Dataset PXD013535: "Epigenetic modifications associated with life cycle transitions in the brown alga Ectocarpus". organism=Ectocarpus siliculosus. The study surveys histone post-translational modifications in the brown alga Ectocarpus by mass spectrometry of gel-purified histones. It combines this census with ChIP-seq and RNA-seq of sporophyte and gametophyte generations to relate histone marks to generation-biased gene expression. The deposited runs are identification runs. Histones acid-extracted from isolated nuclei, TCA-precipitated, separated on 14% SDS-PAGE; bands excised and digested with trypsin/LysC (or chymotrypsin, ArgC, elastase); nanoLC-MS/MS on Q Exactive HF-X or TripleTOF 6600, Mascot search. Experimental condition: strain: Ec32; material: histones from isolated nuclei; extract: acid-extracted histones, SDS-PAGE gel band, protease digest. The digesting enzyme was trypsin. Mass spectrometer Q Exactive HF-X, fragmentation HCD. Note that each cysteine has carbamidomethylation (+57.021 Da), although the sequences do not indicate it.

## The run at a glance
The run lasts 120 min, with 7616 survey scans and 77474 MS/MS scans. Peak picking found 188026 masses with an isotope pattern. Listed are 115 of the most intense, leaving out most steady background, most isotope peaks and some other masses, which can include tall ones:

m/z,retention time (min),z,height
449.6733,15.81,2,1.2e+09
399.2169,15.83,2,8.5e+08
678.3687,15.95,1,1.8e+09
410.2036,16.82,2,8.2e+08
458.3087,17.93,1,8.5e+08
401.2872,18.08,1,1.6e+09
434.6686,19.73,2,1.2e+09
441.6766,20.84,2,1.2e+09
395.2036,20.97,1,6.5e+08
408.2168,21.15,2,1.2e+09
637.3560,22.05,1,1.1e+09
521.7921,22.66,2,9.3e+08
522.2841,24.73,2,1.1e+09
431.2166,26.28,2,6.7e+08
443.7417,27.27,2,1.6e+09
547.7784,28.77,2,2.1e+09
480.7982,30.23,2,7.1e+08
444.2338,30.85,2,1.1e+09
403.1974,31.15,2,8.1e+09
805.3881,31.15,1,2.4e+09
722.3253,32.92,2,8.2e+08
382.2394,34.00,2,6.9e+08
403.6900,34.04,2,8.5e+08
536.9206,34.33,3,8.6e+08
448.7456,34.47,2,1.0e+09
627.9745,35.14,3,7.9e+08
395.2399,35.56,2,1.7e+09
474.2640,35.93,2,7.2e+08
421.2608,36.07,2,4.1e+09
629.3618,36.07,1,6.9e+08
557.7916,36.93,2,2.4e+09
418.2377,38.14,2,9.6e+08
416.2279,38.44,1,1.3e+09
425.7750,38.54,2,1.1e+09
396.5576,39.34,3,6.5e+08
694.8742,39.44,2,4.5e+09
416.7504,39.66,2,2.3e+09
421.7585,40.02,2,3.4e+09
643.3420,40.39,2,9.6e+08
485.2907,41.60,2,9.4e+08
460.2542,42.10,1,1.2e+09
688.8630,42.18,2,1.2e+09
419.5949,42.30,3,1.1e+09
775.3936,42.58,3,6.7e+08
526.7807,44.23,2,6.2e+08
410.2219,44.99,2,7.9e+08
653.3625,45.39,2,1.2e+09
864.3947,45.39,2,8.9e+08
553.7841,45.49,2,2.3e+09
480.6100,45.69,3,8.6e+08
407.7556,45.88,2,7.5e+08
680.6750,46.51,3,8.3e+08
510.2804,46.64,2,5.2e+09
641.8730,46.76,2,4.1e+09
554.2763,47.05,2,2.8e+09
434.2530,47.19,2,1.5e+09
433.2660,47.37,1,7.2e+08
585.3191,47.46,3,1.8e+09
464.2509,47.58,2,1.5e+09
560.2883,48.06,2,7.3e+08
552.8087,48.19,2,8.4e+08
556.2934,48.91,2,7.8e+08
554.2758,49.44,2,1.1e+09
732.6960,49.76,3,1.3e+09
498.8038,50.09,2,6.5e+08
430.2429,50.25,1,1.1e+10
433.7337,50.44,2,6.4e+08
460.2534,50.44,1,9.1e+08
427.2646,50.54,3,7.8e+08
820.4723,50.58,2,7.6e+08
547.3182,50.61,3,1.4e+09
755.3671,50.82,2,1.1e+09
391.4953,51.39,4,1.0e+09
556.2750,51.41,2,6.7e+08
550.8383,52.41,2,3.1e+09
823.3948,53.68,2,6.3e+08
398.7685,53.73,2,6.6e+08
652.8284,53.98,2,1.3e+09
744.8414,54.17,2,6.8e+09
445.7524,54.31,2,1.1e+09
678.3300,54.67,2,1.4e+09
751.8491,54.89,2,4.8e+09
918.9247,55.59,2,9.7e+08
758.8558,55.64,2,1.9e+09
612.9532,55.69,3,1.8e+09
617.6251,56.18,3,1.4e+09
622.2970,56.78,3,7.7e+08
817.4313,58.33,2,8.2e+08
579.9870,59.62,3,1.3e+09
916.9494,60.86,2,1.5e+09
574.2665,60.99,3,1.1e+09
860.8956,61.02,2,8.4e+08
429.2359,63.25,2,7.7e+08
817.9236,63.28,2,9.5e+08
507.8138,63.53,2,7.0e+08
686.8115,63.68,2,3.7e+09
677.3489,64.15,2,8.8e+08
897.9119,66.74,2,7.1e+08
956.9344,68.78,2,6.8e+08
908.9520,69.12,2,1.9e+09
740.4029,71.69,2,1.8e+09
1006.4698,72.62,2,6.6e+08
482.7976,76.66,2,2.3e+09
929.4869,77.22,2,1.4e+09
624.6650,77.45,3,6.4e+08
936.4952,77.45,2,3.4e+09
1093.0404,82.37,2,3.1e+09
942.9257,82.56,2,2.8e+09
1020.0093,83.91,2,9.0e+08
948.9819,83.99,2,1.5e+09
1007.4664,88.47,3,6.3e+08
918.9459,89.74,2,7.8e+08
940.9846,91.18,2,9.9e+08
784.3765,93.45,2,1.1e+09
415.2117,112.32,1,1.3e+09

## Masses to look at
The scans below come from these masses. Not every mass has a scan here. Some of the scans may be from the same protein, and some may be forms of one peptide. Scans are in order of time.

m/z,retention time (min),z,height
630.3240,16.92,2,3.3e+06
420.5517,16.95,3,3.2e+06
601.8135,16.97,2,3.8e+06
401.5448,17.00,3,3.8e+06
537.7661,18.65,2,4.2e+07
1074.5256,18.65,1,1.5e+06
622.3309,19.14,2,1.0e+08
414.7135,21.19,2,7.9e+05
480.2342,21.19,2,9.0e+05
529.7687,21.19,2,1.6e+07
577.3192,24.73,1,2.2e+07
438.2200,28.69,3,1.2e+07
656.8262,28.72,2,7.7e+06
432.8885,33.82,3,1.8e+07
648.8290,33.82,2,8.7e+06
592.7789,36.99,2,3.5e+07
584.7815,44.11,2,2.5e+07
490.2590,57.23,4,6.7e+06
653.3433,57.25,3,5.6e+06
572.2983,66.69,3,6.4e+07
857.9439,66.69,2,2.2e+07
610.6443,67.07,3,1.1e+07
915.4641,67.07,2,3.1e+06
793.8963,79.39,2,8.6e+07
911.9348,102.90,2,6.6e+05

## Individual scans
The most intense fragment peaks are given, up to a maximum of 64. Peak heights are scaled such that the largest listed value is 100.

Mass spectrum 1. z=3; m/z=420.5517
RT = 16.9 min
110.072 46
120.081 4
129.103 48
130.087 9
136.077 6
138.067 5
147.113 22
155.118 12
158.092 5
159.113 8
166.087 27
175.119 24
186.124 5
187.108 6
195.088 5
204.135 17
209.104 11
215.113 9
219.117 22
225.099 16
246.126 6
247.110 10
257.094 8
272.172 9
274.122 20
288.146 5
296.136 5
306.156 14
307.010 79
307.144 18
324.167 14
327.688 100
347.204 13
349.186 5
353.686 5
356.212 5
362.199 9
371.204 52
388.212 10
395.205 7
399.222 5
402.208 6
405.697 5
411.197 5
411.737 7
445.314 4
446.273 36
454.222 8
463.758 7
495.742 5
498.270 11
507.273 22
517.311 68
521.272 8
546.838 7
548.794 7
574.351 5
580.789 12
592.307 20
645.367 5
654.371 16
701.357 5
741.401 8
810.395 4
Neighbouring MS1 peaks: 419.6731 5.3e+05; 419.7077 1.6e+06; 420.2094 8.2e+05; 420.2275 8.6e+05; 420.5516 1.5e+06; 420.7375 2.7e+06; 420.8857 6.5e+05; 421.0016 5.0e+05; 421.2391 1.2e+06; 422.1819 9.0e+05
Identified fragments: 147.113 (y1+), 204.135 (y2+), 445.314 (y4+), 574.351 (y5+), 356.212 (y6++), 463.758 (y9++), 507.273 (y10++), 580.789 (y11++), 247.110 (b2+), 129.103 (y1-H2O+), 130.087 (y1-NH3+), 186.124 (y2-H2O+), 187.108 (y2-NH3+), 347.204 (y6-H2O++), 498.270 (y10-H2O++), 548.794 (y11-CH4SO++), 219.117 (a2+), 399.222 (p-CH4SO+++), 296.136 (int GTH), 110.072 (H immonium)
Candidates:
#1 VM[Oxidation]SGGTHELKGK, probability 99%
From: RNA-binding protein, putative (Esi_0208_0011, D7FQT7)

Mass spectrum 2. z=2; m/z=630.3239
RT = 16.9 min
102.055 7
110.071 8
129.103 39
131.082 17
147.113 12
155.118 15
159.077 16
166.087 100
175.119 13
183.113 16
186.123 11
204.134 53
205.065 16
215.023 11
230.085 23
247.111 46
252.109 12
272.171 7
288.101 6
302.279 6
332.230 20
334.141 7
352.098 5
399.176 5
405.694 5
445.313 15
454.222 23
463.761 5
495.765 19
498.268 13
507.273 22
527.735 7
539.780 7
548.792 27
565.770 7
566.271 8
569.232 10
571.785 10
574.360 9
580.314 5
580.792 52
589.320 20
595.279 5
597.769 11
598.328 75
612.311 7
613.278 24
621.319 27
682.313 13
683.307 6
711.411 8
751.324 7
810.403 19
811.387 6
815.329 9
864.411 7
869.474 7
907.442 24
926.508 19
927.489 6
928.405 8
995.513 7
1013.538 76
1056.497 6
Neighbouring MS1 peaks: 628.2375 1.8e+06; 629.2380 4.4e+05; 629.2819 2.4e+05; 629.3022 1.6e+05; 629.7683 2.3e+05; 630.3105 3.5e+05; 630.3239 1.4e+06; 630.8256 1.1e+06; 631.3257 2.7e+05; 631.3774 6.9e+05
Same neutral mass as scan 1, at another charge and at about the same time. Recurring here: that scan's b2+, y1+, y2+, y4+, y5+, y9++, y10++ and y11++.
Identified fragments: 147.113 (y1+), 204.134 (y2+), 332.230 (y3+), 445.313 (y4+), 574.360 (y5+), 711.411 (y6+), 869.474 (y8+), 926.508 (y9+), 463.761 (y9++), 1013.538 (y10+), 507.273 (y10++), 580.792 (y11++), 247.111 (b2+), 334.141 (b3+), 815.329 (b8+), 129.103 (y1-H2O+), 186.123 (y2-H2O+), 995.513 (y10-H2O+), 498.268 (y10-H2O++), 548.792 (y11-CH4SO++), 571.785 (y11-H2O++), 183.113 (b2-CH4SO+), 598.328 (p-CH4SO++), 621.319 (p-H2O++), 102.055 (E immonium), 110.071 (H immonium)
Candidates:
#1 VM[Oxidation]SGGTHELKGK, probability 99%
From: RNA-binding protein, putative (Esi_0208_0011, D7FQT7)

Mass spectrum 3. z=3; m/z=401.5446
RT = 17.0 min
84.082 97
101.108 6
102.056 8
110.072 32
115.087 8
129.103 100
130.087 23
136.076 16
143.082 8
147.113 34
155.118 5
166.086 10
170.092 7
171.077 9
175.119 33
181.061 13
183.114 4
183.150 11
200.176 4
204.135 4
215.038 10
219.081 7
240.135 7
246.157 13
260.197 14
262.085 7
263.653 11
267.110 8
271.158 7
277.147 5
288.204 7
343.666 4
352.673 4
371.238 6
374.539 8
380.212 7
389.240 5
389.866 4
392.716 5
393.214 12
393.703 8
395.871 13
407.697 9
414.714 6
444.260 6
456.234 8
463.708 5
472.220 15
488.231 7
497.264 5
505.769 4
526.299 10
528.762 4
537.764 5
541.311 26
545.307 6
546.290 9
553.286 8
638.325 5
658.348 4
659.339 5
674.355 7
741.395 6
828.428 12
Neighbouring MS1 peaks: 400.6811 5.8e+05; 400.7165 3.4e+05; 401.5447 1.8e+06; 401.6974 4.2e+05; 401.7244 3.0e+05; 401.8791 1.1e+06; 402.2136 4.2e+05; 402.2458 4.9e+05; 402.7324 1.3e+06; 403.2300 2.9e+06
Identified fragments: 147.113 (y1+), 260.197 (y2+), 389.240 (y3+), 526.299 (y4+), 263.653 (y4++), 741.395 (y7+), 828.428 (y8+), 414.714 (y8++), 488.231 (y9++), 537.764 (y10++), 407.697 (b8++), 472.220 (b9++), 528.762 (b10++), 129.103 (y1-H2O+), 130.087 (y1-NH3+), 456.234 (y9-CH4SO++), 505.769 (y10-CH4SO++), 463.708 (b9-NH3++), 101.108 (a1+), 200.176 (a2+), 380.212 (p-CH4SO+++), 395.871 (p-NH3+++), 84.082 (K-NH3 immonium), 102.056 (E immonium), 110.072 (H immonium)
Candidates:
#1 KVM[Oxidation]SGGTHELK, probability 99%
From: RNA-binding protein, putative (Esi_0208_0011, D7FQT7)

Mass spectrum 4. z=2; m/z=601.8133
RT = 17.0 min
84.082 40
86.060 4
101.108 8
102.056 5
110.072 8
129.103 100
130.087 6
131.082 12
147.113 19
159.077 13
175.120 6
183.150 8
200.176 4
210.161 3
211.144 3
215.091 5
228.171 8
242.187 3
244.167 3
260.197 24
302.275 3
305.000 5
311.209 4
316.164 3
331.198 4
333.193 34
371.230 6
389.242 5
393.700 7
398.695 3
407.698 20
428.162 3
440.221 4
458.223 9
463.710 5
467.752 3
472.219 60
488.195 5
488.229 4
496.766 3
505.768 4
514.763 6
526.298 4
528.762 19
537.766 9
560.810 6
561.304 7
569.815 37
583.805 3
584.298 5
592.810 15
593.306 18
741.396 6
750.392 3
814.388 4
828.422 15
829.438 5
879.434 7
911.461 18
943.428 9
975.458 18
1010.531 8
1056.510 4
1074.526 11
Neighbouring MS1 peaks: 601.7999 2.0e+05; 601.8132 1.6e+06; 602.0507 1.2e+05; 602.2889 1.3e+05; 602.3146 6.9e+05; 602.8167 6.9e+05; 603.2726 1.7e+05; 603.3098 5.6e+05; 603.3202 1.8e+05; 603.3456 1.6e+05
The same neutral mass as scan 3, in a different charge state and at about the same time. The peaks in common include scan 3's y1+, y2+, y3+, y4+, y7+, y8+, y9++ and y10++.
Identified fragments: 147.113 (y1+), 260.197 (y2+), 389.242 (y3+), 526.298 (y4+), 741.396 (y7+), 828.422 (y8+), 975.458 (y9+), 488.229 (y9++), 1074.526 (y10+), 537.766 (y10++), 228.171 (b2+), 814.388 (b8+), 407.698 (b8++), 943.428 (b9+), 472.219 (b9++), 1056.510 (b10+), 528.762 (b10++), 129.103 (y1-H2O+), 130.087 (y1-NH3+), 242.187 (y2-H2O+), 371.230 (y3-H2O+), 911.461 (y9-CH4SO+), 1010.531 (y10-CH4SO+), 505.768 (y10-CH4SO++), 210.161 (b2-H2O+), 211.144 (b2-NH3+), 311.209 (b3-CH4SO+), 750.392 (b8-CH4SO+), 398.695 (b8-H2O++), 879.434 (b9-CH4SO+), 463.710 (b9-NH3++), 101.108 (a1+), 200.176 (a2+), 569.815 (p-CH4SO++), 592.810 (p-H2O++), 593.306 (p-NH3++), 131.082 (int GT-CO), 159.077 (int GT), 84.082 (K-NH3 immonium), 102.056 (E immonium), 110.072 (H immonium)
Candidates:
#1 KVM[Oxidation]SGGTHELK, probability 99%
From: RNA-binding protein, putative (Esi_0208_0011, D7FQT7)

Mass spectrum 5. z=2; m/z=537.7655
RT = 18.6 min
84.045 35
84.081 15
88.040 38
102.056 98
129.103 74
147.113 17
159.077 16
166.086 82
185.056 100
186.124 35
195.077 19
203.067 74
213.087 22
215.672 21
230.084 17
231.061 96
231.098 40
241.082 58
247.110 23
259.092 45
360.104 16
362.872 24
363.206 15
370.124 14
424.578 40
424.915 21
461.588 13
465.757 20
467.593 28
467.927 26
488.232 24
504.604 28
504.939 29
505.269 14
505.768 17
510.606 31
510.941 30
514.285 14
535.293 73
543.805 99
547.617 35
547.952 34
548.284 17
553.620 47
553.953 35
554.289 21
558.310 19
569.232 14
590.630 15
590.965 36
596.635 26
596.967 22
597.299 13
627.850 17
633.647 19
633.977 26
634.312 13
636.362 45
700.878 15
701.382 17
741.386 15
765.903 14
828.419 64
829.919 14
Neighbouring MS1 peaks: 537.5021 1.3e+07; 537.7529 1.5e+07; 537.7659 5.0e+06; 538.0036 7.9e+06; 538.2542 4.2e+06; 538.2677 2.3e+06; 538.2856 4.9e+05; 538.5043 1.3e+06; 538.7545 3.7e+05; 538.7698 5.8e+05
Relative to scan 3, this peptide measures about 128.10 Da lighter. Shared peaks include that scan's y1+, y7+, y8+ and y9++.
Identified fragments: 147.113 (y1+), 741.386 (y7+), 828.419 (y8+), 488.232 (y9++), 247.110 (b2+), 129.103 (y1-H2O+), 505.768 (p-CH4SO++), 84.045 (E-H2O immonium), 84.081 (K-NH3 immonium), 102.056 (E immonium)
Candidates:
#1 VM[Oxidation]SGGTHELK, probability 90%
From: RNA-binding protein, putative (Esi_0208_0011, D7FQT7)

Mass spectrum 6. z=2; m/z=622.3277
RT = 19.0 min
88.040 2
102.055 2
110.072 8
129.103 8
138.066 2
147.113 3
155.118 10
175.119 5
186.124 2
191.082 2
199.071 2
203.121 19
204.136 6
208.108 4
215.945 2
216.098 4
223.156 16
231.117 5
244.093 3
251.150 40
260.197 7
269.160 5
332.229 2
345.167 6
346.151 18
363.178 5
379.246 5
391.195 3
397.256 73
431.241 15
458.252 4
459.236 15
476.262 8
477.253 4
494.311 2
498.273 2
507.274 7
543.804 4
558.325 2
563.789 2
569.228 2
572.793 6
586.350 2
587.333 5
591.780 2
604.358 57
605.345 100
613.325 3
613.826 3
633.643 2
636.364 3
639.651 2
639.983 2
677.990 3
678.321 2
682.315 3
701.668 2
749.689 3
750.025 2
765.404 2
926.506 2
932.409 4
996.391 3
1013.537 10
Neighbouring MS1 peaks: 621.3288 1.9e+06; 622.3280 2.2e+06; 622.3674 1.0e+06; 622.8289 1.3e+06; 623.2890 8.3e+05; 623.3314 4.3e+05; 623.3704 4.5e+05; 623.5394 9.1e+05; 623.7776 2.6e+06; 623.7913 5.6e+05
Compared with scan 2, this peptide measures about 15.99 Da lighter. Shared peaks include that scan's y1+, y2+, y3+, y9+, y10+ and y10++. Moved by the same mass, divided by the ion's charge: scan 2's b2+ to 231.117, y11++ to 572.793.
Identified fragments: 147.113 (y1+), 204.136 (y2+), 332.229 (y3+), 926.506 (y9+), 1013.537 (y10+), 507.274 (y10++), 572.793 (y11++), 231.117 (b2+), 129.103 (y1-H2O+), 186.124 (y2-H2O+), 498.273 (y10-H2O++), 563.789 (y11-H2O++), 203.121 (a2+), 613.325 (p-H2O++), 102.055 (E immonium), 110.072 (H immonium), 613.826 (p-H2O++ 13C)
Candidates:
#1 VMSGGTHELKGK, probability 90%
From: RNA-binding protein, putative (Esi_0208_0011, D7FQT7)

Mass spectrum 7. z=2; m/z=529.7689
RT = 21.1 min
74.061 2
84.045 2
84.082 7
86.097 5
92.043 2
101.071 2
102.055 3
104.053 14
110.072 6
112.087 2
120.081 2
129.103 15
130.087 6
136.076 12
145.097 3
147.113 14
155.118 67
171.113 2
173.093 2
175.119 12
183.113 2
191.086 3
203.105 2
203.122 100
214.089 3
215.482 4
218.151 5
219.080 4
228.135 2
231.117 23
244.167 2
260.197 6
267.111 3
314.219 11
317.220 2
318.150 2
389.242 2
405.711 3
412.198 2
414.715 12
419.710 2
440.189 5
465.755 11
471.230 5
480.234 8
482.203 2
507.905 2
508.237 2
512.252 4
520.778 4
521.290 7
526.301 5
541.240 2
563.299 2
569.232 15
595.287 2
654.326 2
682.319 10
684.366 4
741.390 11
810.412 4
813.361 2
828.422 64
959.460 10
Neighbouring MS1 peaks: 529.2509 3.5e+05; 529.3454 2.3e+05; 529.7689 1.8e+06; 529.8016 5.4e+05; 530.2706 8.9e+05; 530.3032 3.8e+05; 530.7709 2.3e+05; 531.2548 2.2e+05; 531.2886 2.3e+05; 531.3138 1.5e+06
Compared with scan 5, this peptide measures about 15.99 Da lighter. Recurring here: scan 5's y1+, y7+ and y8+. Shifted by that mass, divided by the ion's charge: scan 5's b2+ to 231.117, y9++ to 480.234.
Identified fragments: 147.113 (y1+), 260.197 (y2+), 389.242 (y3+), 526.301 (y4+), 684.366 (y6+), 741.390 (y7+), 828.422 (y8+), 414.715 (y8++), 959.460 (y9+), 480.234 (y9++), 231.117 (b2+), 318.150 (b3+), 129.103 (y1-H2O+), 130.087 (y1-NH3+), 810.412 (y8-H2O+), 405.711 (y8-H2O++), 471.230 (y9-H2O++), 203.122 (a2+), 191.086 (int MS-CO), 219.080 (int MS), 267.111 (int HE), 74.061 (T immonium), 84.045 (E-H2O immonium), 84.082 (K-NH3 immonium), 86.097 (L/I immonium), 102.055 (E immonium), 104.053 (M immonium), 110.072 (H immonium)
Candidates:
#1 VMSGGTHELK, probability 99%
From: RNA-binding protein, putative (Esi_0208_0011, D7FQT7)

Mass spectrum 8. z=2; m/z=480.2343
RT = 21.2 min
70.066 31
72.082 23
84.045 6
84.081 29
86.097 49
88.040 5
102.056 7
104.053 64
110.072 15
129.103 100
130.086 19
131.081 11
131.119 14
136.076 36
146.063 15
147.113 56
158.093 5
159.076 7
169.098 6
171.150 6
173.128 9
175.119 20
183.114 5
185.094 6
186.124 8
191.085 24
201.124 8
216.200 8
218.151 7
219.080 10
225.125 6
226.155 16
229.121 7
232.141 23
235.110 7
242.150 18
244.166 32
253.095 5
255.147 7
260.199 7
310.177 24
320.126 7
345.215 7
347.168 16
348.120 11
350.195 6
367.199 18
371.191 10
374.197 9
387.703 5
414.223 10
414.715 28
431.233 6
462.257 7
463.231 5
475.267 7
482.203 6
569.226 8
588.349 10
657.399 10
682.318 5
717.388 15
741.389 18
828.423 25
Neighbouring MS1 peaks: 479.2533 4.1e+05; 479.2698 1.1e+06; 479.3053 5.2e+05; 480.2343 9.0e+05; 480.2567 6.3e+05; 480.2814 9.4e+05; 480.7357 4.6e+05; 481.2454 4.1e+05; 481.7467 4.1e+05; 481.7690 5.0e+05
Against scan 7, the neutral mass is about 99.07 Da lighter. The two peak together, so the shorter may have broken off the longer in the ion source. Recurring here: that scan's y1+, y2+, y7+, y8+ and y8++. Moved by the same mass: that scan's b3+ to 219.080 (b2+ here).
Identified fragments: 147.113 (y1+), 260.199 (y2+), 741.389 (y7+), 828.423 (y8+), 414.715 (y8++), 219.080 (b2+), 129.103 (y1-H2O+), 130.086 (y1-NH3+), 191.085 (a2+), 84.045 (E-H2O immonium), 84.081 (K-NH3 immonium), 86.097 (L/I immonium), 102.056 (E immonium), 104.053 (M immonium), 110.072 (H immonium)
Candidates:
#1 MSGGTHELK, probability 95%
From: RNA-binding protein, putative (Esi_0208_0011, D7FQT7)

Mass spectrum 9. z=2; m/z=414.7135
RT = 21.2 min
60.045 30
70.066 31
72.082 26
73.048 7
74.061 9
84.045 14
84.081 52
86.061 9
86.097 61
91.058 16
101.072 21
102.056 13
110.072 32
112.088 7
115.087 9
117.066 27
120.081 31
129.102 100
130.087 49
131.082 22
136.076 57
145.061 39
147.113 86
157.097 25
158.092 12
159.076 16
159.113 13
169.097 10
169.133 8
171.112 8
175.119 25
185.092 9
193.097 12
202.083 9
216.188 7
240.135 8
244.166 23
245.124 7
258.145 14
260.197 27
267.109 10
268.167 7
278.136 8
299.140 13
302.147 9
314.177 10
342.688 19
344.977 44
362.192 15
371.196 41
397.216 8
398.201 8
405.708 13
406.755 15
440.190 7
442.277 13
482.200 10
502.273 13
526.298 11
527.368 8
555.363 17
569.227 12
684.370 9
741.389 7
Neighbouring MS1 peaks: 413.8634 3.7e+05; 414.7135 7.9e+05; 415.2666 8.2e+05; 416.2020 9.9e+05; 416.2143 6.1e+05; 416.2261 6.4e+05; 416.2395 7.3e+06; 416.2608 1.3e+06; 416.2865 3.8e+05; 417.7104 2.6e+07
Compared with scan 8, this peptide measures about 131.04 Da lighter. The two peak together, so the shorter may have broken off the longer in the ion source. Shared peaks include scan 8's y1+, y2+ and y7+.
Identified fragments: 147.113 (y1+), 260.197 (y2+), 526.298 (y4+), 314.177 (y5++), 684.370 (y6+), 342.688 (y6++), 741.389 (y7+), 371.196 (y7++), 145.061 (b2+), 202.083 (b3+), 440.190 (b5+), 569.227 (b6+), 129.102 (y1-H2O+), 130.087 (y1-NH3+), 362.192 (y7-H2O++), 60.045 (a1+), 117.066 (a2+), 405.708 (p-H2O++), 74.061 (T immonium), 84.045 (E-H2O immonium), 84.081 (K-NH3 immonium), 86.097 (L/I immonium), 102.056 (E immonium), 110.072 (H immonium)
Candidates:
#1 SGGTHELK, probability 99%
From: RNA-binding protein, putative (Esi_0208_0011, D7FQT7)

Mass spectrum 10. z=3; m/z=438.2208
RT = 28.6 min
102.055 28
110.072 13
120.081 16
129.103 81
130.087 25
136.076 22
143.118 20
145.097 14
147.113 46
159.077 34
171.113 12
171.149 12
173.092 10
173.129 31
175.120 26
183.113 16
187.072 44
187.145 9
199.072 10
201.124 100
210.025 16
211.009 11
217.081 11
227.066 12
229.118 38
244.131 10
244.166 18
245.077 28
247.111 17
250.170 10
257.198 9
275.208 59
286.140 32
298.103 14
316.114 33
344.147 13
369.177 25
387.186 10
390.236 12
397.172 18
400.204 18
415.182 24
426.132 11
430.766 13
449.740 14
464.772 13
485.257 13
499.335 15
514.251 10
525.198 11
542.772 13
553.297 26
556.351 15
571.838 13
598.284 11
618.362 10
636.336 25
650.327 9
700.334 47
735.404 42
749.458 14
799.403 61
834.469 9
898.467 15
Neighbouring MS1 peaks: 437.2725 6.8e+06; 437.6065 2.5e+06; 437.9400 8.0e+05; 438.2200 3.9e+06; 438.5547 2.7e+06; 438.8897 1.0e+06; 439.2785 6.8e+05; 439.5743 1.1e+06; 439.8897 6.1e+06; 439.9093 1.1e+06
Identified fragments: 147.113 (y1+), 275.208 (y2+), 390.236 (y3+), 553.297 (y4+), 700.334 (y5+), 799.403 (y6+), 400.204 (y6++), 898.467 (y7+), 449.740 (y7++), 485.257 (y8++), 542.772 (y9++), 229.118 (b2+), 344.147 (b3+), 415.182 (b4+), 514.251 (b5+), 129.103 (y1-H2O+), 130.087 (y1-NH3+), 257.198 (y2-H2O+), 636.336 (y5-CH4SO+), 735.404 (y6-CH4SO+), 834.469 (y7-CH4SO+), 598.284 (y10-H2O++), 397.172 (b4-H2O+), 201.124 (a2+), 387.186 (a4+), 143.118 (int AV-CO), 159.077 (int DA-CO), 171.113 (int AV), 187.072 (int DA), 217.081 (int ED-CO), 227.066 (int ED-H2O), 244.131 (int DK), 245.077 (int ED), 247.111 (int VM[Oxidation]), 286.140 (int DAV), 298.103 (int EDA-H2O), 316.114 (int EDA), 426.132 (int M[Oxidation]YD), 525.198 (int VM[Oxidation]YD), 102.055 (E immonium), 136.076 (Y immonium)
Candidates:
#1 VEDAVVM[Oxidation]YDKK, probability 99%
From: RNA-binding protein, putative (Esi_0208_0011, D7FQT7)

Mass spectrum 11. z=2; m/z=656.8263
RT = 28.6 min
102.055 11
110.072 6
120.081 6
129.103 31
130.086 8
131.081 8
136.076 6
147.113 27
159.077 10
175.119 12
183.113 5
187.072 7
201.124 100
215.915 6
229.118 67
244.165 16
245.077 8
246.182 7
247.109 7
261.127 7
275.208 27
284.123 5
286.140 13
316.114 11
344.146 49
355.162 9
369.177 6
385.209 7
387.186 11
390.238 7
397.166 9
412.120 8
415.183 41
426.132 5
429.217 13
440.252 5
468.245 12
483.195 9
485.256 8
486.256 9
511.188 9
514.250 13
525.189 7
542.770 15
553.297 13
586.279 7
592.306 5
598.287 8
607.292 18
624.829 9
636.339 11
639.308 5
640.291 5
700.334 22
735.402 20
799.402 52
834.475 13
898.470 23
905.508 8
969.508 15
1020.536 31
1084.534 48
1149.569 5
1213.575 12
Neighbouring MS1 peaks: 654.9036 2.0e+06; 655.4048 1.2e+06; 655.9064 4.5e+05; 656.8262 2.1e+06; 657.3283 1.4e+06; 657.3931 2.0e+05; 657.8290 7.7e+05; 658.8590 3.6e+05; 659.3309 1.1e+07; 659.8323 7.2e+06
Same neutral mass as scan 10, at another charge and at about the same time. Shared peaks include scan 10's y2+, y3+, y4+, y5+, y6+, y7+, y8++ and y9++.
Identified fragments: 147.113 (y1+), 275.208 (y2+), 390.238 (y3+), 553.297 (y4+), 700.334 (y5+), 799.402 (y6+), 898.470 (y7+), 969.508 (y8+), 485.256 (y8++), 1084.534 (y9+), 542.770 (y9++), 1213.575 (y10+), 607.292 (y10++), 229.118 (b2+), 344.146 (b3+), 415.183 (b4+), 514.250 (b5+), 129.103 (y1-H2O+), 130.086 (y1-NH3+), 636.339 (y5-CH4SO+), 735.402 (y6-CH4SO+), 834.475 (y7-CH4SO+), 905.508 (y8-CH4SO+), 1020.536 (y9-CH4SO+), 598.287 (y10-H2O++), 201.124 (a2+), 387.186 (a4+), 486.256 (a5+), 624.829 (p-CH4SO++), 159.077 (int DA-CO), 187.072 (int DA), 245.077 (int ED), 247.109 (int VM[Oxidation]), 286.140 (int DAV), 316.114 (int EDA), 385.209 (int DAVV), 426.132 (int M[Oxidation]YD), 102.055 (E immonium), 136.076 (Y immonium)
Candidates:
#1 VEDAVVM[Oxidation]YDKK, probability 99%
From: RNA-binding protein, putative (Esi_0208_0011, D7FQT7)

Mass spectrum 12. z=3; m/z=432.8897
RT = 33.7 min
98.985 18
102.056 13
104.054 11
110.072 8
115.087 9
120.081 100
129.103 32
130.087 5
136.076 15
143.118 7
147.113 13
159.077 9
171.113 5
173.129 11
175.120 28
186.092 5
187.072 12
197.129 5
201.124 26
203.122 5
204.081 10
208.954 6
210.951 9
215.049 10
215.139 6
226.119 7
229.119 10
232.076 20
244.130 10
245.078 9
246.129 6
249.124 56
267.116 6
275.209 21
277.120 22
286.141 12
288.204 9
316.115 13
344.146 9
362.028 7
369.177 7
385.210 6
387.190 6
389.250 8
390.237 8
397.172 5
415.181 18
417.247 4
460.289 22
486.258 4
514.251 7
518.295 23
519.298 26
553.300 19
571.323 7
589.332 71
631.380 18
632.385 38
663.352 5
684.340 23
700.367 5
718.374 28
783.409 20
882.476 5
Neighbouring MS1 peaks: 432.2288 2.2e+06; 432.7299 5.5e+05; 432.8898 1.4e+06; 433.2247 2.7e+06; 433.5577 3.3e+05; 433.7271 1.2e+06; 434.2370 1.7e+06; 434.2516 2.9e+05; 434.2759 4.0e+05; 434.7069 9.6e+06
Relative to scan 11, this peptide measures about 15.99 Da lighter. Recurring here: scan 11's b2+, b3+, b4+, b5+, y1+, y2+, y3+ and y4+. Moved by the same mass: scan 11's y5+ to 684.340, y6+ to 783.409, y7+ to 882.476.
Identified fragments: 147.113 (y1+), 275.209 (y2+), 390.237 (y3+), 553.300 (y4+), 684.340 (y5+), 783.409 (y6+), 882.476 (y7+), 229.119 (b2+), 344.146 (b3+), 415.181 (b4+), 514.251 (b5+), 129.103 (y1-H2O+), 130.087 (y1-NH3+), 397.172 (b4-H2O+), 201.124 (a2+), 387.190 (a4+), 486.258 (a5+), 286.141 (int DAV), 316.115 (int EDA), 385.210 (int DAVV), 102.056 (E immonium), 104.054 (M immonium), 136.076 (Y immonium)
Candidates:
#1 VEDAVVMYDKK, probability 99%
From: RNA-binding protein, putative (Esi_0208_0011, D7FQT7)

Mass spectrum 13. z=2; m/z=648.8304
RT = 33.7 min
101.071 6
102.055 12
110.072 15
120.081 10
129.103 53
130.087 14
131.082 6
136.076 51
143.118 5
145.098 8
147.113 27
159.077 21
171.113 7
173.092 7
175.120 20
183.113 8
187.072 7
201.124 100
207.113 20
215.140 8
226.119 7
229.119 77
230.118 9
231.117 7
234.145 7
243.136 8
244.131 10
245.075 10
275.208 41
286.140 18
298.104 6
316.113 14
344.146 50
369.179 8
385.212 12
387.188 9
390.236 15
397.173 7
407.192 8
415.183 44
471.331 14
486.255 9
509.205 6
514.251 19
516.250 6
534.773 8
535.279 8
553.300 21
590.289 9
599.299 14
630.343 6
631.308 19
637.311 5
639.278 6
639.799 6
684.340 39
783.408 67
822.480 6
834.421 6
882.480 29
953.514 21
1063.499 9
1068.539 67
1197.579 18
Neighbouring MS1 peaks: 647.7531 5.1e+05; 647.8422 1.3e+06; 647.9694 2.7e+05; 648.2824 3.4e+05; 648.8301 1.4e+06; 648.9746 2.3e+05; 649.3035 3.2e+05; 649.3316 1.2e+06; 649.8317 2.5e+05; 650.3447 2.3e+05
The same neutral mass as scan 12, at another charge and at about the same time. Shared peaks include scan 12's b5+, y1+, y2+, y3+, y4+, y5+, y6+ and y7+.
Identified fragments: 147.113 (y1+), 275.208 (y2+), 390.236 (y3+), 553.300 (y4+), 684.340 (y5+), 783.408 (y6+), 882.480 (y7+), 953.514 (y8+), 1068.539 (y9+), 534.773 (y9++), 1197.579 (y10+), 599.299 (y10++), 229.119 (b2+), 344.146 (b3+), 415.183 (b4+), 514.251 (b5+), 129.103 (y1-H2O+), 130.087 (y1-NH3+), 590.289 (y10-H2O++), 397.173 (b4-H2O+), 201.124 (a2+), 387.188 (a4+), 486.255 (a5+), 143.118 (int AV-CO), 159.077 (int DA-CO), 171.113 (int AV), 187.072 (int DA), 231.117 (int VM), 244.131 (int DK), 245.075 (int ED), 286.140 (int DAV), 298.104 (int EDA-H2O), 316.113 (int EDA), 385.212 (int DAVV), 407.192 (int YDK), 509.205 (int VMYD), 102.055 (E immonium), 136.076 (Y immonium), 535.279 (y9++ 13C)
Candidates:
#1 VEDAVVMYDKK, probability 99%
From: RNA-binding protein, putative (Esi_0208_0011, D7FQT7)

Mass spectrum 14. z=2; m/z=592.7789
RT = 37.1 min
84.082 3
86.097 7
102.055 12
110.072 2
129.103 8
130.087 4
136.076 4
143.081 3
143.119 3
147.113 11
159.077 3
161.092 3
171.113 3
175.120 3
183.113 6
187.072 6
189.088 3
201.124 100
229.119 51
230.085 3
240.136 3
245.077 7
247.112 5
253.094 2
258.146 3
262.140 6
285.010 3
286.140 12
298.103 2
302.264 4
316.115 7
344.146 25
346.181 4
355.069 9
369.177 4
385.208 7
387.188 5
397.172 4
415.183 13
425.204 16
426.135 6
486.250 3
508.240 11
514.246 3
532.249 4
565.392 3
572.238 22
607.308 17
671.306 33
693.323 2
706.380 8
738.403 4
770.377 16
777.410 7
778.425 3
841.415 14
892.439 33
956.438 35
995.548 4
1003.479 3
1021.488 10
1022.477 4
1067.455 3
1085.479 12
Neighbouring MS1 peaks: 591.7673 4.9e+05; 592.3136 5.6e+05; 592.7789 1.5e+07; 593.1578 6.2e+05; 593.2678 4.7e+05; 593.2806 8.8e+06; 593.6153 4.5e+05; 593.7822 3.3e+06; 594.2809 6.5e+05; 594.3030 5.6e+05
Compared with scan 11, this peptide measures about 128.09 Da lighter. The peaks in common include that scan's b2+, b3+, b4+, b5+ and y1+. Shifted by that mass: that scan's y3+ to 262.140 (y2+ here), y4+ to 425.204 (y3+ here), y5+ to 572.238 (y4+ here), y6+ to 671.306 (y5+ here), y7+ to 770.377 (y6+ here).
Identified fragments: 147.113 (y1+), 262.140 (y2+), 425.204 (y3+), 572.238 (y4+), 671.306 (y5+), 770.377 (y6+), 841.415 (y7+), 956.438 (y8+), 1085.479 (y9+), 229.119 (b2+), 344.146 (b3+), 415.183 (b4+), 514.246 (b5+), 129.103 (y1-H2O+), 130.087 (y1-NH3+), 508.240 (y4-CH4SO+), 607.308 (y5-CH4SO+), 706.380 (y6-CH4SO+), 777.410 (y7-CH4SO+), 892.439 (y8-CH4SO+), 1021.488 (y9-CH4SO+), 397.172 (b4-H2O+), 201.124 (a2+), 387.188 (a4+), 143.119 (int AV-CO), 159.077 (int DA-CO), 171.113 (int AV), 187.072 (int DA), 245.077 (int ED), 247.112 (int VM[Oxidation]), 286.140 (int DAV), 298.103 (int EDA-H2O), 316.115 (int EDA), 346.181 (int VVM[Oxidation]), 385.208 (int DAVV), 426.135 (int M[Oxidation]YD), 84.082 (K-NH3 immonium), 102.055 (E immonium), 136.076 (Y immonium)
Candidates:
#1 VEDAVVM[Oxidation]YDK, probability 99%
From: RNA-binding protein, putative (Esi_0208_0011, D7FQT7)

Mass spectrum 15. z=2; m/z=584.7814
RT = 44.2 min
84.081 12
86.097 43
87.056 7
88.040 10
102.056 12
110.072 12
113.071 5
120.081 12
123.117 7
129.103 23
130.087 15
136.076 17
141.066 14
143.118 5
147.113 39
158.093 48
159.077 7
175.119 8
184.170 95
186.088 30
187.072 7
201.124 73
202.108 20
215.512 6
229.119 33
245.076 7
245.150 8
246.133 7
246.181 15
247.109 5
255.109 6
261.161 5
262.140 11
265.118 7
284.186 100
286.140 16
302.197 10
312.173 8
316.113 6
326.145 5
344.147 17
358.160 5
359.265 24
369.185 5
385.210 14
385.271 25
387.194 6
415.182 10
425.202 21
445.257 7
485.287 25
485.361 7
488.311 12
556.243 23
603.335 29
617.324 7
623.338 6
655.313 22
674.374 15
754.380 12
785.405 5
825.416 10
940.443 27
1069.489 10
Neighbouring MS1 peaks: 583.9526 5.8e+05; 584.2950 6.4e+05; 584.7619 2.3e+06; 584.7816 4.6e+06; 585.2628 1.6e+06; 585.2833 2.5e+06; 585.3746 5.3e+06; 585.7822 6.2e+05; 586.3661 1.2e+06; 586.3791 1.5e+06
Against scan 14, this peptide measures about 16.00 Da lighter. The peaks in common include scan 14's b2+, b3+, b4+, y1+, y2+ and y3+. Moved by the same mass: that scan's y4+ to 556.243, y5+ to 655.313, y6+ to 754.380, y7+ to 825.416, y8+ to 940.443.
Identified fragments: 147.113 (y1+), 262.140 (y2+), 425.202 (y3+), 556.243 (y4+), 655.313 (y5+), 754.380 (y6+), 825.416 (y7+), 940.443 (y8+), 1069.489 (y9+), 229.119 (b2+), 344.147 (b3+), 415.182 (b4+), 129.103 (y1-H2O+), 130.087 (y1-NH3+), 369.185 (y6-NH3++), 201.124 (a2+), 286.140 (int DAV), 316.113 (int EDA), 385.210 (int DAVV), 84.081 (K-NH3 immonium), 88.040 (D immonium), 102.056 (E immonium), 136.076 (Y immonium)
Candidates:
#1 VEDAVVMYDK, probability 99%
From: RNA-binding protein, putative (Esi_0208_0011, D7FQT7)

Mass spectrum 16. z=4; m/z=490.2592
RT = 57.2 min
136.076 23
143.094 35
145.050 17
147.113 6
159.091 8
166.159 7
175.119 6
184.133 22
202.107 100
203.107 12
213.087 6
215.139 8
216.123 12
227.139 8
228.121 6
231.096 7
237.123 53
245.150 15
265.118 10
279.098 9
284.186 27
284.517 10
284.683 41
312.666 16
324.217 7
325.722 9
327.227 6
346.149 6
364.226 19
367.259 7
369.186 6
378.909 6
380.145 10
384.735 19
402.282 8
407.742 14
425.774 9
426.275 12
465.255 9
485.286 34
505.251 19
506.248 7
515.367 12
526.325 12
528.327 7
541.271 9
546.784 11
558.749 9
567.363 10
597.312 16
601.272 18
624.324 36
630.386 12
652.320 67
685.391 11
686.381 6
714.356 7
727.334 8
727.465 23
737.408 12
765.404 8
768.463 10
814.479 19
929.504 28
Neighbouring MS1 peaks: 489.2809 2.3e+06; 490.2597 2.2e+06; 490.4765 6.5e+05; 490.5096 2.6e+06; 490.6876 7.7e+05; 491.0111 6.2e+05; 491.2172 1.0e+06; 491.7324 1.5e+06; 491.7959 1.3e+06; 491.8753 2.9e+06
Identified fragments: 147.113 (y1+), 402.282 (y3+), 515.367 (y4+), 630.386 (y5+), 364.226 (y6++), 814.479 (y7+), 407.742 (y7++), 929.504 (y8+), 465.255 (y8++), 546.784 (y9++), 597.312 (y10++), 505.251 (b5+), 652.320 (b6+), 765.404 (b7+), 624.324 (a6+), 737.408 (a7+), 380.145 (int TYD), 136.076 (Y immonium)
Candidates:
#1 SRGFGFITYDSPDIVRK, probability 99%
From: RNA-binding protein, putative (Esi_0208_0011, D7FQT7)

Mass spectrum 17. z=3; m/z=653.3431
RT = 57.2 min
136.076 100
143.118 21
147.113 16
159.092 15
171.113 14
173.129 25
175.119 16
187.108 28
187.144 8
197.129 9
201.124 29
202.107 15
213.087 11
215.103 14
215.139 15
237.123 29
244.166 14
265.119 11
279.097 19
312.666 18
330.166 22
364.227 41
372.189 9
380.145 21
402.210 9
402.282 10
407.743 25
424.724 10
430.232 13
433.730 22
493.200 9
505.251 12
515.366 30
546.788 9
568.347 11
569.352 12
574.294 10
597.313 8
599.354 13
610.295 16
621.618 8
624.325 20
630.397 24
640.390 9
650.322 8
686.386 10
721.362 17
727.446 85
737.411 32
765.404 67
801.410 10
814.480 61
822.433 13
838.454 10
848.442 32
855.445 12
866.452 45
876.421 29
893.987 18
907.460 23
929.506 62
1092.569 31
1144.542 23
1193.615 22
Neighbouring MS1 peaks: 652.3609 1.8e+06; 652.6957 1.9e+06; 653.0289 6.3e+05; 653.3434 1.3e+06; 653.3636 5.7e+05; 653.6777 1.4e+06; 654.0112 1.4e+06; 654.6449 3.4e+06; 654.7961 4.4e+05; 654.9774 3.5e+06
The same neutral mass as scan 16, at another charge and at about the same time. Recurring here: that scan's y4+, y5+, y6++, y7+, y7++, y8+, y9++ and y10++.
Identified fragments: 147.113 (y1+), 402.282 (y3+), 515.366 (y4+), 630.397 (y5+), 727.446 (y6+), 364.227 (y6++), 814.480 (y7+), 407.743 (y7++), 929.506 (y8+), 1092.569 (y9+), 546.788 (y9++), 1193.615 (y10+), 597.313 (y10++), 505.251 (b5+), 765.404 (b7+), 866.452 (b8+), 433.730 (b8++), 1144.542 (b10+), 848.442 (b8-H2O+), 424.724 (b8-H2O++), 737.411 (a7+), 838.454 (a8+), 187.144 (int IT-CO), 197.129 (int IT-H2O), 213.087 (int PD), 215.139 (int IT), 237.123 (int TY-CO), 265.119 (int TY), 279.097 (int YD), 380.145 (int TYD), 136.076 (Y immonium)
Candidates:
#1 SRGFGFITYDSPDIVRK, probability 99%
From: RNA-binding protein, putative (Esi_0208_0011, D7FQT7)

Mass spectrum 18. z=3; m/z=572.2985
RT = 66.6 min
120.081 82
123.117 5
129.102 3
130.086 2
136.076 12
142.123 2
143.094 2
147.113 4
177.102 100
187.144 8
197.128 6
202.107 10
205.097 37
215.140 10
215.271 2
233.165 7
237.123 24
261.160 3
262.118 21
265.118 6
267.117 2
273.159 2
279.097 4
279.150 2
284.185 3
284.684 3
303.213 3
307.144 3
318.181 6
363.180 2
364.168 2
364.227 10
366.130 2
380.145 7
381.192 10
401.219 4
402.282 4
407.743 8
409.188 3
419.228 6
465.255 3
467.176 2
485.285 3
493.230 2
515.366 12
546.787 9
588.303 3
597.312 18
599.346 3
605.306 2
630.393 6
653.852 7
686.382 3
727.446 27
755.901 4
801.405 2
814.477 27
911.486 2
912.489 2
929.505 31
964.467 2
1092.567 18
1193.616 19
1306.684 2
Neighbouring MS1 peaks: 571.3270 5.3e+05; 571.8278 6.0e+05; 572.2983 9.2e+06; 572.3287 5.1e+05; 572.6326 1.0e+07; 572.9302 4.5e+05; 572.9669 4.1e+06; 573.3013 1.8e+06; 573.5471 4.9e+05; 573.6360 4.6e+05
Compared with scan 17, this peptide measures about 243.13 Da lighter. Shared peaks include that scan's y6++, y7+, y7++, y8+, y9+, y9++, y10+ and y10++. Moved by the same mass: scan 17's b5+ to 262.118 (b3+ here).
Identified fragments: 147.113 (y1+), 303.213 (y2+), 402.282 (y3+), 515.366 (y4+), 630.393 (y5+), 727.446 (y6+), 364.227 (y6++), 814.477 (y7+), 407.743 (y7++), 929.505 (y8+), 465.255 (y8++), 1092.567 (y9+), 546.787 (y9++), 1193.616 (y10+), 597.312 (y10++), 653.852 (y11++), 755.901 (y13++), 205.097 (b2+), 262.118 (b3+), 409.188 (b4+), 129.102 (y1-H2O+), 130.086 (y1-NH3+), 911.486 (y8-H2O+), 588.303 (y10-H2O++), 605.306 (b6-H2O+), 177.102 (a2+), 381.192 (a4+), 187.144 (int IT-CO), 197.128 (int IT-H2O), 215.140 (int IT), 233.165 (int FI-CO), 237.123 (int TY-CO), 261.160 (int FI), 265.118 (int TY), 279.097 (int YD), 318.181 (int GFI), 366.130 (int YDS), 380.145 (int TYD), 419.228 (int GFIT), 467.176 (int TYDS), 493.230 (int ITYD), 120.081 (F immonium), 136.076 (Y immonium)
Candidates:
#1 GFGFITYDSPDIVRK, probability 99%
From: RNA-binding protein, putative (Esi_0208_0011, D7FQT7)

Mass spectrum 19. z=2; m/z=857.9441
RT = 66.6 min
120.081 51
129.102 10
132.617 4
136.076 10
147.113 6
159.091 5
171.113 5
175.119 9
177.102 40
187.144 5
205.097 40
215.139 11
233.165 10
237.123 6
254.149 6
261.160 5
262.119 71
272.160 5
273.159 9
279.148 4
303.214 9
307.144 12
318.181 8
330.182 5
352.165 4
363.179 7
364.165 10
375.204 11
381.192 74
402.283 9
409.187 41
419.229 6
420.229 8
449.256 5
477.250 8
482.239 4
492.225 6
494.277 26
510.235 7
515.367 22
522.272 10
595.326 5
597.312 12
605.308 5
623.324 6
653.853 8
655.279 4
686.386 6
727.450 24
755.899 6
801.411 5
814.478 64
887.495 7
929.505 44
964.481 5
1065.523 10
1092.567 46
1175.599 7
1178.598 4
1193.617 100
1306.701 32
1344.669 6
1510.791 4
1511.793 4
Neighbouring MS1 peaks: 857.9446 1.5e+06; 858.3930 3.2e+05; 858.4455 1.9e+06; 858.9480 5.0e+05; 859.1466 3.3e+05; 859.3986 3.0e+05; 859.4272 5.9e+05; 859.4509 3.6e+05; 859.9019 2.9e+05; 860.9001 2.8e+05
The same neutral mass as scan 18, in a different charge state and at about the same time. Shared peaks include that scan's y6+, y7+, y8+, y9+, y10+, y10++, y11++ and y13++.
Identified fragments: 147.113 (y1+), 303.214 (y2+), 402.283 (y3+), 515.367 (y4+), 727.450 (y6+), 814.478 (y7+), 929.505 (y8+), 1092.567 (y9+), 1193.617 (y10+), 597.312 (y10++), 1306.701 (y11+), 653.853 (y11++), 1510.791 (y13+), 755.899 (y13++), 205.097 (b2+), 262.119 (b3+), 409.187 (b4+), 522.272 (b5+), 623.324 (b6+), 129.102 (y1-H2O+), 1175.599 (y10-H2O+), 605.308 (b6-H2O+), 177.102 (a2+), 381.192 (a4+), 494.277 (a5+), 595.326 (a6+), 187.144 (int IT-CO), 215.139 (int IT), 233.165 (int FI-CO), 261.160 (int FI), 318.181 (int GFI), 352.165 (int FGF), 419.229 (int GFIT), 120.081 (F immonium), 136.076 (Y immonium), 1511.793 (y13+ 13C)
Candidates:
#1 GFGFITYDSPDIVRK, probability 99%
From: RNA-binding protein, putative (Esi_0208_0011, D7FQT7)

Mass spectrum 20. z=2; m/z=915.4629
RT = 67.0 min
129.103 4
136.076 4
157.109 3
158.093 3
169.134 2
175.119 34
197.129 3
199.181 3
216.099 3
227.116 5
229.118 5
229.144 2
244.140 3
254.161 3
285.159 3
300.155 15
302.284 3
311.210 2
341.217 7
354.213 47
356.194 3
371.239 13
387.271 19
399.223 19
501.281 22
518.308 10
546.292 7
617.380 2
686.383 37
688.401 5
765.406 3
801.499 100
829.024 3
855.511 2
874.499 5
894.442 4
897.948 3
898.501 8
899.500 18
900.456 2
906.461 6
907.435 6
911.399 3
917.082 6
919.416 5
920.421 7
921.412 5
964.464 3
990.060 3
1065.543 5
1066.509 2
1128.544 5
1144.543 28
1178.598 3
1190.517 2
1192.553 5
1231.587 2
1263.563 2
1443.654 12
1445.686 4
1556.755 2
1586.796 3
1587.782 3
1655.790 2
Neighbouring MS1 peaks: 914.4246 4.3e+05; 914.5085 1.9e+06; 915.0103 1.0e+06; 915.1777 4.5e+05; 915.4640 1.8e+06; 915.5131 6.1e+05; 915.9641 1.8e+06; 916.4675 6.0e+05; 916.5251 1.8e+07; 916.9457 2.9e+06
Against scan 17, this peptide measures about 128.10 Da lighter. The peaks in common include that scan's b7+ and b10+. Shifted by that mass: scan 17's y4+ to 387.271 (y3+ here), y7+ to 686.383 (y6+ here), y9+ to 964.464 (y8+ here).
Identified fragments: 175.119 (y1+), 387.271 (y3+), 686.383 (y6+), 964.464 (y8+), 1178.598 (y10+), 1586.796 (y14+), 244.140 (b2+), 765.406 (b7+), 1144.543 (b10+), 1231.587 (b11+), 1443.654 (b13+), 1556.755 (b14+), 1655.790 (b15+), 157.109 (y1-H2O+), 158.093 (y1-NH3+), 227.116 (b2-NH3+), 906.461 (p-H2O++), 136.076 (Y immonium)
Candidates:
#1 SRGFGFITYDSPDIVR, probability 99%
From: RNA-binding protein, putative (Esi_0208_0011, D7FQT7)

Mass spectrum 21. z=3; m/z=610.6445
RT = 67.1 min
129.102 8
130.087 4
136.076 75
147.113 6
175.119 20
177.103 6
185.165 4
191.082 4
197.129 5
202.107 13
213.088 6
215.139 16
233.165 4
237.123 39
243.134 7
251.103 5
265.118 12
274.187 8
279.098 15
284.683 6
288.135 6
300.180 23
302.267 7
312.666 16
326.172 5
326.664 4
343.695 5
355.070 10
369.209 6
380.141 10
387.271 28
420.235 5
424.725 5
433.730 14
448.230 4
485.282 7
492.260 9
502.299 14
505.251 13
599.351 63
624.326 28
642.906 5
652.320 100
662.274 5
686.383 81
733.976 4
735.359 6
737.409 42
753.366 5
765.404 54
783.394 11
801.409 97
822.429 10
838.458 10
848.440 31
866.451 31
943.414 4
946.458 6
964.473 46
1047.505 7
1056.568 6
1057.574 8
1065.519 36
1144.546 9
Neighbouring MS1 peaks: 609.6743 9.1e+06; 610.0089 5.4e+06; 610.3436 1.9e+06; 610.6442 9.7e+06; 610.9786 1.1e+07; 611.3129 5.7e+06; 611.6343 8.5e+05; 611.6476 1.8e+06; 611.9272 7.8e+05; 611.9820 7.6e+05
The same neutral mass as scan 20, in a different charge state and at about the same time. The peaks in common include scan 20's b7+, b10+, y1+, y3+, y6+ and y8+.
Identified fragments: 175.119 (y1+), 274.187 (y2+), 387.271 (y3+), 502.299 (y4+), 599.351 (y5+), 300.180 (y5++), 686.383 (y6+), 343.695 (y6++), 801.409 (y7+), 964.473 (y8+), 1065.519 (y9+), 448.230 (b4+), 505.251 (b5+), 652.320 (b6+), 326.664 (b6++), 765.404 (b7+), 866.451 (b8+), 433.730 (b8++), 1144.546 (b10+), 783.394 (y7-H2O+), 946.458 (y8-H2O+), 1047.505 (y9-H2O+), 848.440 (b8-H2O+), 424.725 (b8-H2O++), 420.235 (a4+), 624.326 (a6+), 737.409 (a7+), 838.458 (a8+), 197.129 (int IT-H2O), 213.088 (int PD), 215.139 (int IT), 237.123 (int TY-CO), 251.103 (int YD-CO), 265.118 (int TY), 279.098 (int YD), 326.172 (int PDI), 136.076 (Y immonium)
Candidates:
#1 SRGFGFITYDSPDIVR, probability 99%
From: RNA-binding protein, putative (Esi_0208_0011, D7FQT7)

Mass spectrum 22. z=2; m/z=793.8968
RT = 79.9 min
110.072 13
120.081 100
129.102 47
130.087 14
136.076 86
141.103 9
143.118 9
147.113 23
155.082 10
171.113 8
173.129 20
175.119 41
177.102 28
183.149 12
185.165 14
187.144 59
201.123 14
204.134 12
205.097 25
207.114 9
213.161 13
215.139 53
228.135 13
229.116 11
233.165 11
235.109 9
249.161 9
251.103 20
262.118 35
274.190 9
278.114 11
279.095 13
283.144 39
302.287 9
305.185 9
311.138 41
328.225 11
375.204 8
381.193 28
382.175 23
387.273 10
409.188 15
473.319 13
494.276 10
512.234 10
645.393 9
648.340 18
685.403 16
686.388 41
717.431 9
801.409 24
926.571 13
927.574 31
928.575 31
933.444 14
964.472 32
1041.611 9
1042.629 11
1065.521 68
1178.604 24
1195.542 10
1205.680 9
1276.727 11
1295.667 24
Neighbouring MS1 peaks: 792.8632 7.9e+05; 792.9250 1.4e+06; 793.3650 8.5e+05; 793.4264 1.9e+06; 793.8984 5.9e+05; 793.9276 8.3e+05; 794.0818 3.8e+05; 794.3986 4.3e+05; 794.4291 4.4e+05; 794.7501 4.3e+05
Compared with scan 19, this peptide measures about 128.09 Da lighter. Recurring here: that scan's b2+, b3+ and b4+. Shifted by that mass: scan 19's y2+ to 175.119 (y1+ here), y3+ to 274.190 (y2+ here), y4+ to 387.273 (y3+ here), y7+ to 686.388 (y6+ here), y8+ to 801.409 (y7+ here).
Identified fragments: 175.119 (y1+), 274.190 (y2+), 387.273 (y3+), 686.388 (y6+), 801.409 (y7+), 964.472 (y8+), 1065.521 (y9+), 1178.604 (y10+), 205.097 (b2+), 262.118 (b3+), 409.188 (b4+), 177.102 (a2+), 381.193 (a4+), 120.081 (F immonium), 136.076 (Y immonium)
Candidates:
#1 GFGFITYDSPDIVR, probability 99%
From: RNA-binding protein, putative (Esi_0208_0011, D7FQT7)
Probably mixed in: FYAYNPLAGGLLTGK/2 at m/z 792.92, with 147.113 (y1+), 204.134 (y2+), 305.185 (y3+), 311.138 (b2+), 382.175 (b3+), 645.393 (y7+), 926.571 (y10+)

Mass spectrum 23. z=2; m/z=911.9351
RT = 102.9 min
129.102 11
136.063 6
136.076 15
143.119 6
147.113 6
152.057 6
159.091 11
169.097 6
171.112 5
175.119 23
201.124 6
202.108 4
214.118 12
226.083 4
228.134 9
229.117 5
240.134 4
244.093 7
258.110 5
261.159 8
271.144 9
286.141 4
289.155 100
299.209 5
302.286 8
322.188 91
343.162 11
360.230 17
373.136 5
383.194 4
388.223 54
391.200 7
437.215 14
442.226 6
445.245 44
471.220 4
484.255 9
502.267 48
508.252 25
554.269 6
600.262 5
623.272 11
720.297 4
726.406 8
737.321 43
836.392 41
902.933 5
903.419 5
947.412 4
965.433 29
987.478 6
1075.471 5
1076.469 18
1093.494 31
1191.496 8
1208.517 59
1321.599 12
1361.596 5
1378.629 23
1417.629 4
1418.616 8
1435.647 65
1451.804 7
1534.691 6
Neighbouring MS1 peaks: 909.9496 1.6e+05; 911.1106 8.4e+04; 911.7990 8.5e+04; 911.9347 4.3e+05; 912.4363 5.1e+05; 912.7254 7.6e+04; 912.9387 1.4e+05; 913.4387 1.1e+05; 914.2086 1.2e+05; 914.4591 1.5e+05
Identified fragments: 175.119 (y1+), 322.188 (y2+), 437.215 (y3+), 508.252 (y4+), 737.321 (y6+), 836.392 (y7+), 965.433 (y8+), 1093.494 (y9+), 1208.517 (y10+), 1321.599 (y11+), 1378.629 (y12+), 1435.647 (y13+), 289.155 (b2+), 388.223 (b3+), 445.245 (b4+), 502.267 (b5+), 987.478 (b9+), 720.297 (y6-NH3+), 1076.469 (y9-NH3+), 1191.496 (y10-NH3+), 1361.596 (y12-NH3+), 1417.629 (y13-H2O+), 1418.616 (y13-NH3+), 271.144 (b2-H2O+), 484.255 (b5-H2O+), 261.159 (a2+), 360.230 (a3+), 902.933 (p-H2O++), 903.419 (p-NH3++), 143.119 (int GL-CO), 171.112 (int GL), 201.124 (int LD-CO), 214.118 (int VN), 228.134 (int GGL), 229.117 (int LD), 244.093 (int DQ), 258.110 (int QE), 286.141 (int GLD), 343.162 (int EVN), 373.136 (int DQE), 471.220 (int QEVN)
Candidates:
#1 [Formyl]-IFVGGLDQEVNDADFR, probability 90%
From: RNA-binding protein, putative (Esi_0208_0011, D7FQT7)

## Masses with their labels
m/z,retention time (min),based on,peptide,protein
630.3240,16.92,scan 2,VM[Oxidation]SGGTHELKGK,"RNA-binding protein, putative (D7FQT7)"
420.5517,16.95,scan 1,VM[Oxidation]SGGTHELKGK,"RNA-binding protein, putative (D7FQT7)"
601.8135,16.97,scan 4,KVM[Oxidation]SGGTHELK,"RNA-binding protein, putative (D7FQT7)"
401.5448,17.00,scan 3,KVM[Oxidation]SGGTHELK,"RNA-binding protein, putative (D7FQT7)"
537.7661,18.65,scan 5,VM[Oxidation]SGGTHELK,"RNA-binding protein, putative (D7FQT7)"
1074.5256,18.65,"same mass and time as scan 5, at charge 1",VM[Oxidation]SGGTHELK,"RNA-binding protein, putative (D7FQT7)"
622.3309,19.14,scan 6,VMSGGTHELKGK,"RNA-binding protein, putative (D7FQT7)"
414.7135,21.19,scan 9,SGGTHELK,"RNA-binding protein, putative (D7FQT7)"
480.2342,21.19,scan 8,MSGGTHELK,"RNA-binding protein, putative (D7FQT7)"
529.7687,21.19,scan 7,VMSGGTHELK,"RNA-binding protein, putative (D7FQT7)"
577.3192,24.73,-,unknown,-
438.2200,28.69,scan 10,VEDAVVM[Oxidation]YDKK,"RNA-binding protein, putative (D7FQT7)"
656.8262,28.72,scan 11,VEDAVVM[Oxidation]YDKK,"RNA-binding protein, putative (D7FQT7)"
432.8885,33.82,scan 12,VEDAVVMYDKK,"RNA-binding protein, putative (D7FQT7)"
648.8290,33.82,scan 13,VEDAVVMYDKK,"RNA-binding protein, putative (D7FQT7)"
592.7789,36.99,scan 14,VEDAVVM[Oxidation]YDK,"RNA-binding protein, putative (D7FQT7)"
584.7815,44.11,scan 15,VEDAVVMYDK,"RNA-binding protein, putative (D7FQT7)"
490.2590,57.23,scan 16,SRGFGFITYDSPDIVRK,"RNA-binding protein, putative (D7FQT7)"
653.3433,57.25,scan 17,SRGFGFITYDSPDIVRK,"RNA-binding protein, putative (D7FQT7)"
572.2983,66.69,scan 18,GFGFITYDSPDIVRK,"RNA-binding protein, putative (D7FQT7)"
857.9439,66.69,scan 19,GFGFITYDSPDIVRK,"RNA-binding protein, putative (D7FQT7)"
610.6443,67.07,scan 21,SRGFGFITYDSPDIVR,"RNA-binding protein, putative (D7FQT7)"
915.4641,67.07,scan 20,SRGFGFITYDSPDIVR,"RNA-binding protein, putative (D7FQT7)"
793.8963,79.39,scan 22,GFGFITYDSPDIVR,"RNA-binding protein, putative (D7FQT7)"
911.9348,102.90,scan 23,[Formyl]-IFVGGLDQEVNDADFR,"RNA-binding protein, putative (D7FQT7)"

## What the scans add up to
- Scans 1, 2, 3, 4, 5, 6, 7, 8, 9, 10, 11, 12, 13, 14, 15, 16, 17, 18, 19, 20, 21, 22 and 23: 12 peptides of RNA-binding protein, putative (Esi_0208_0011, D7FQT7). These scans cover residues 177-192, 201-211 and 215-243 of its 462 residues.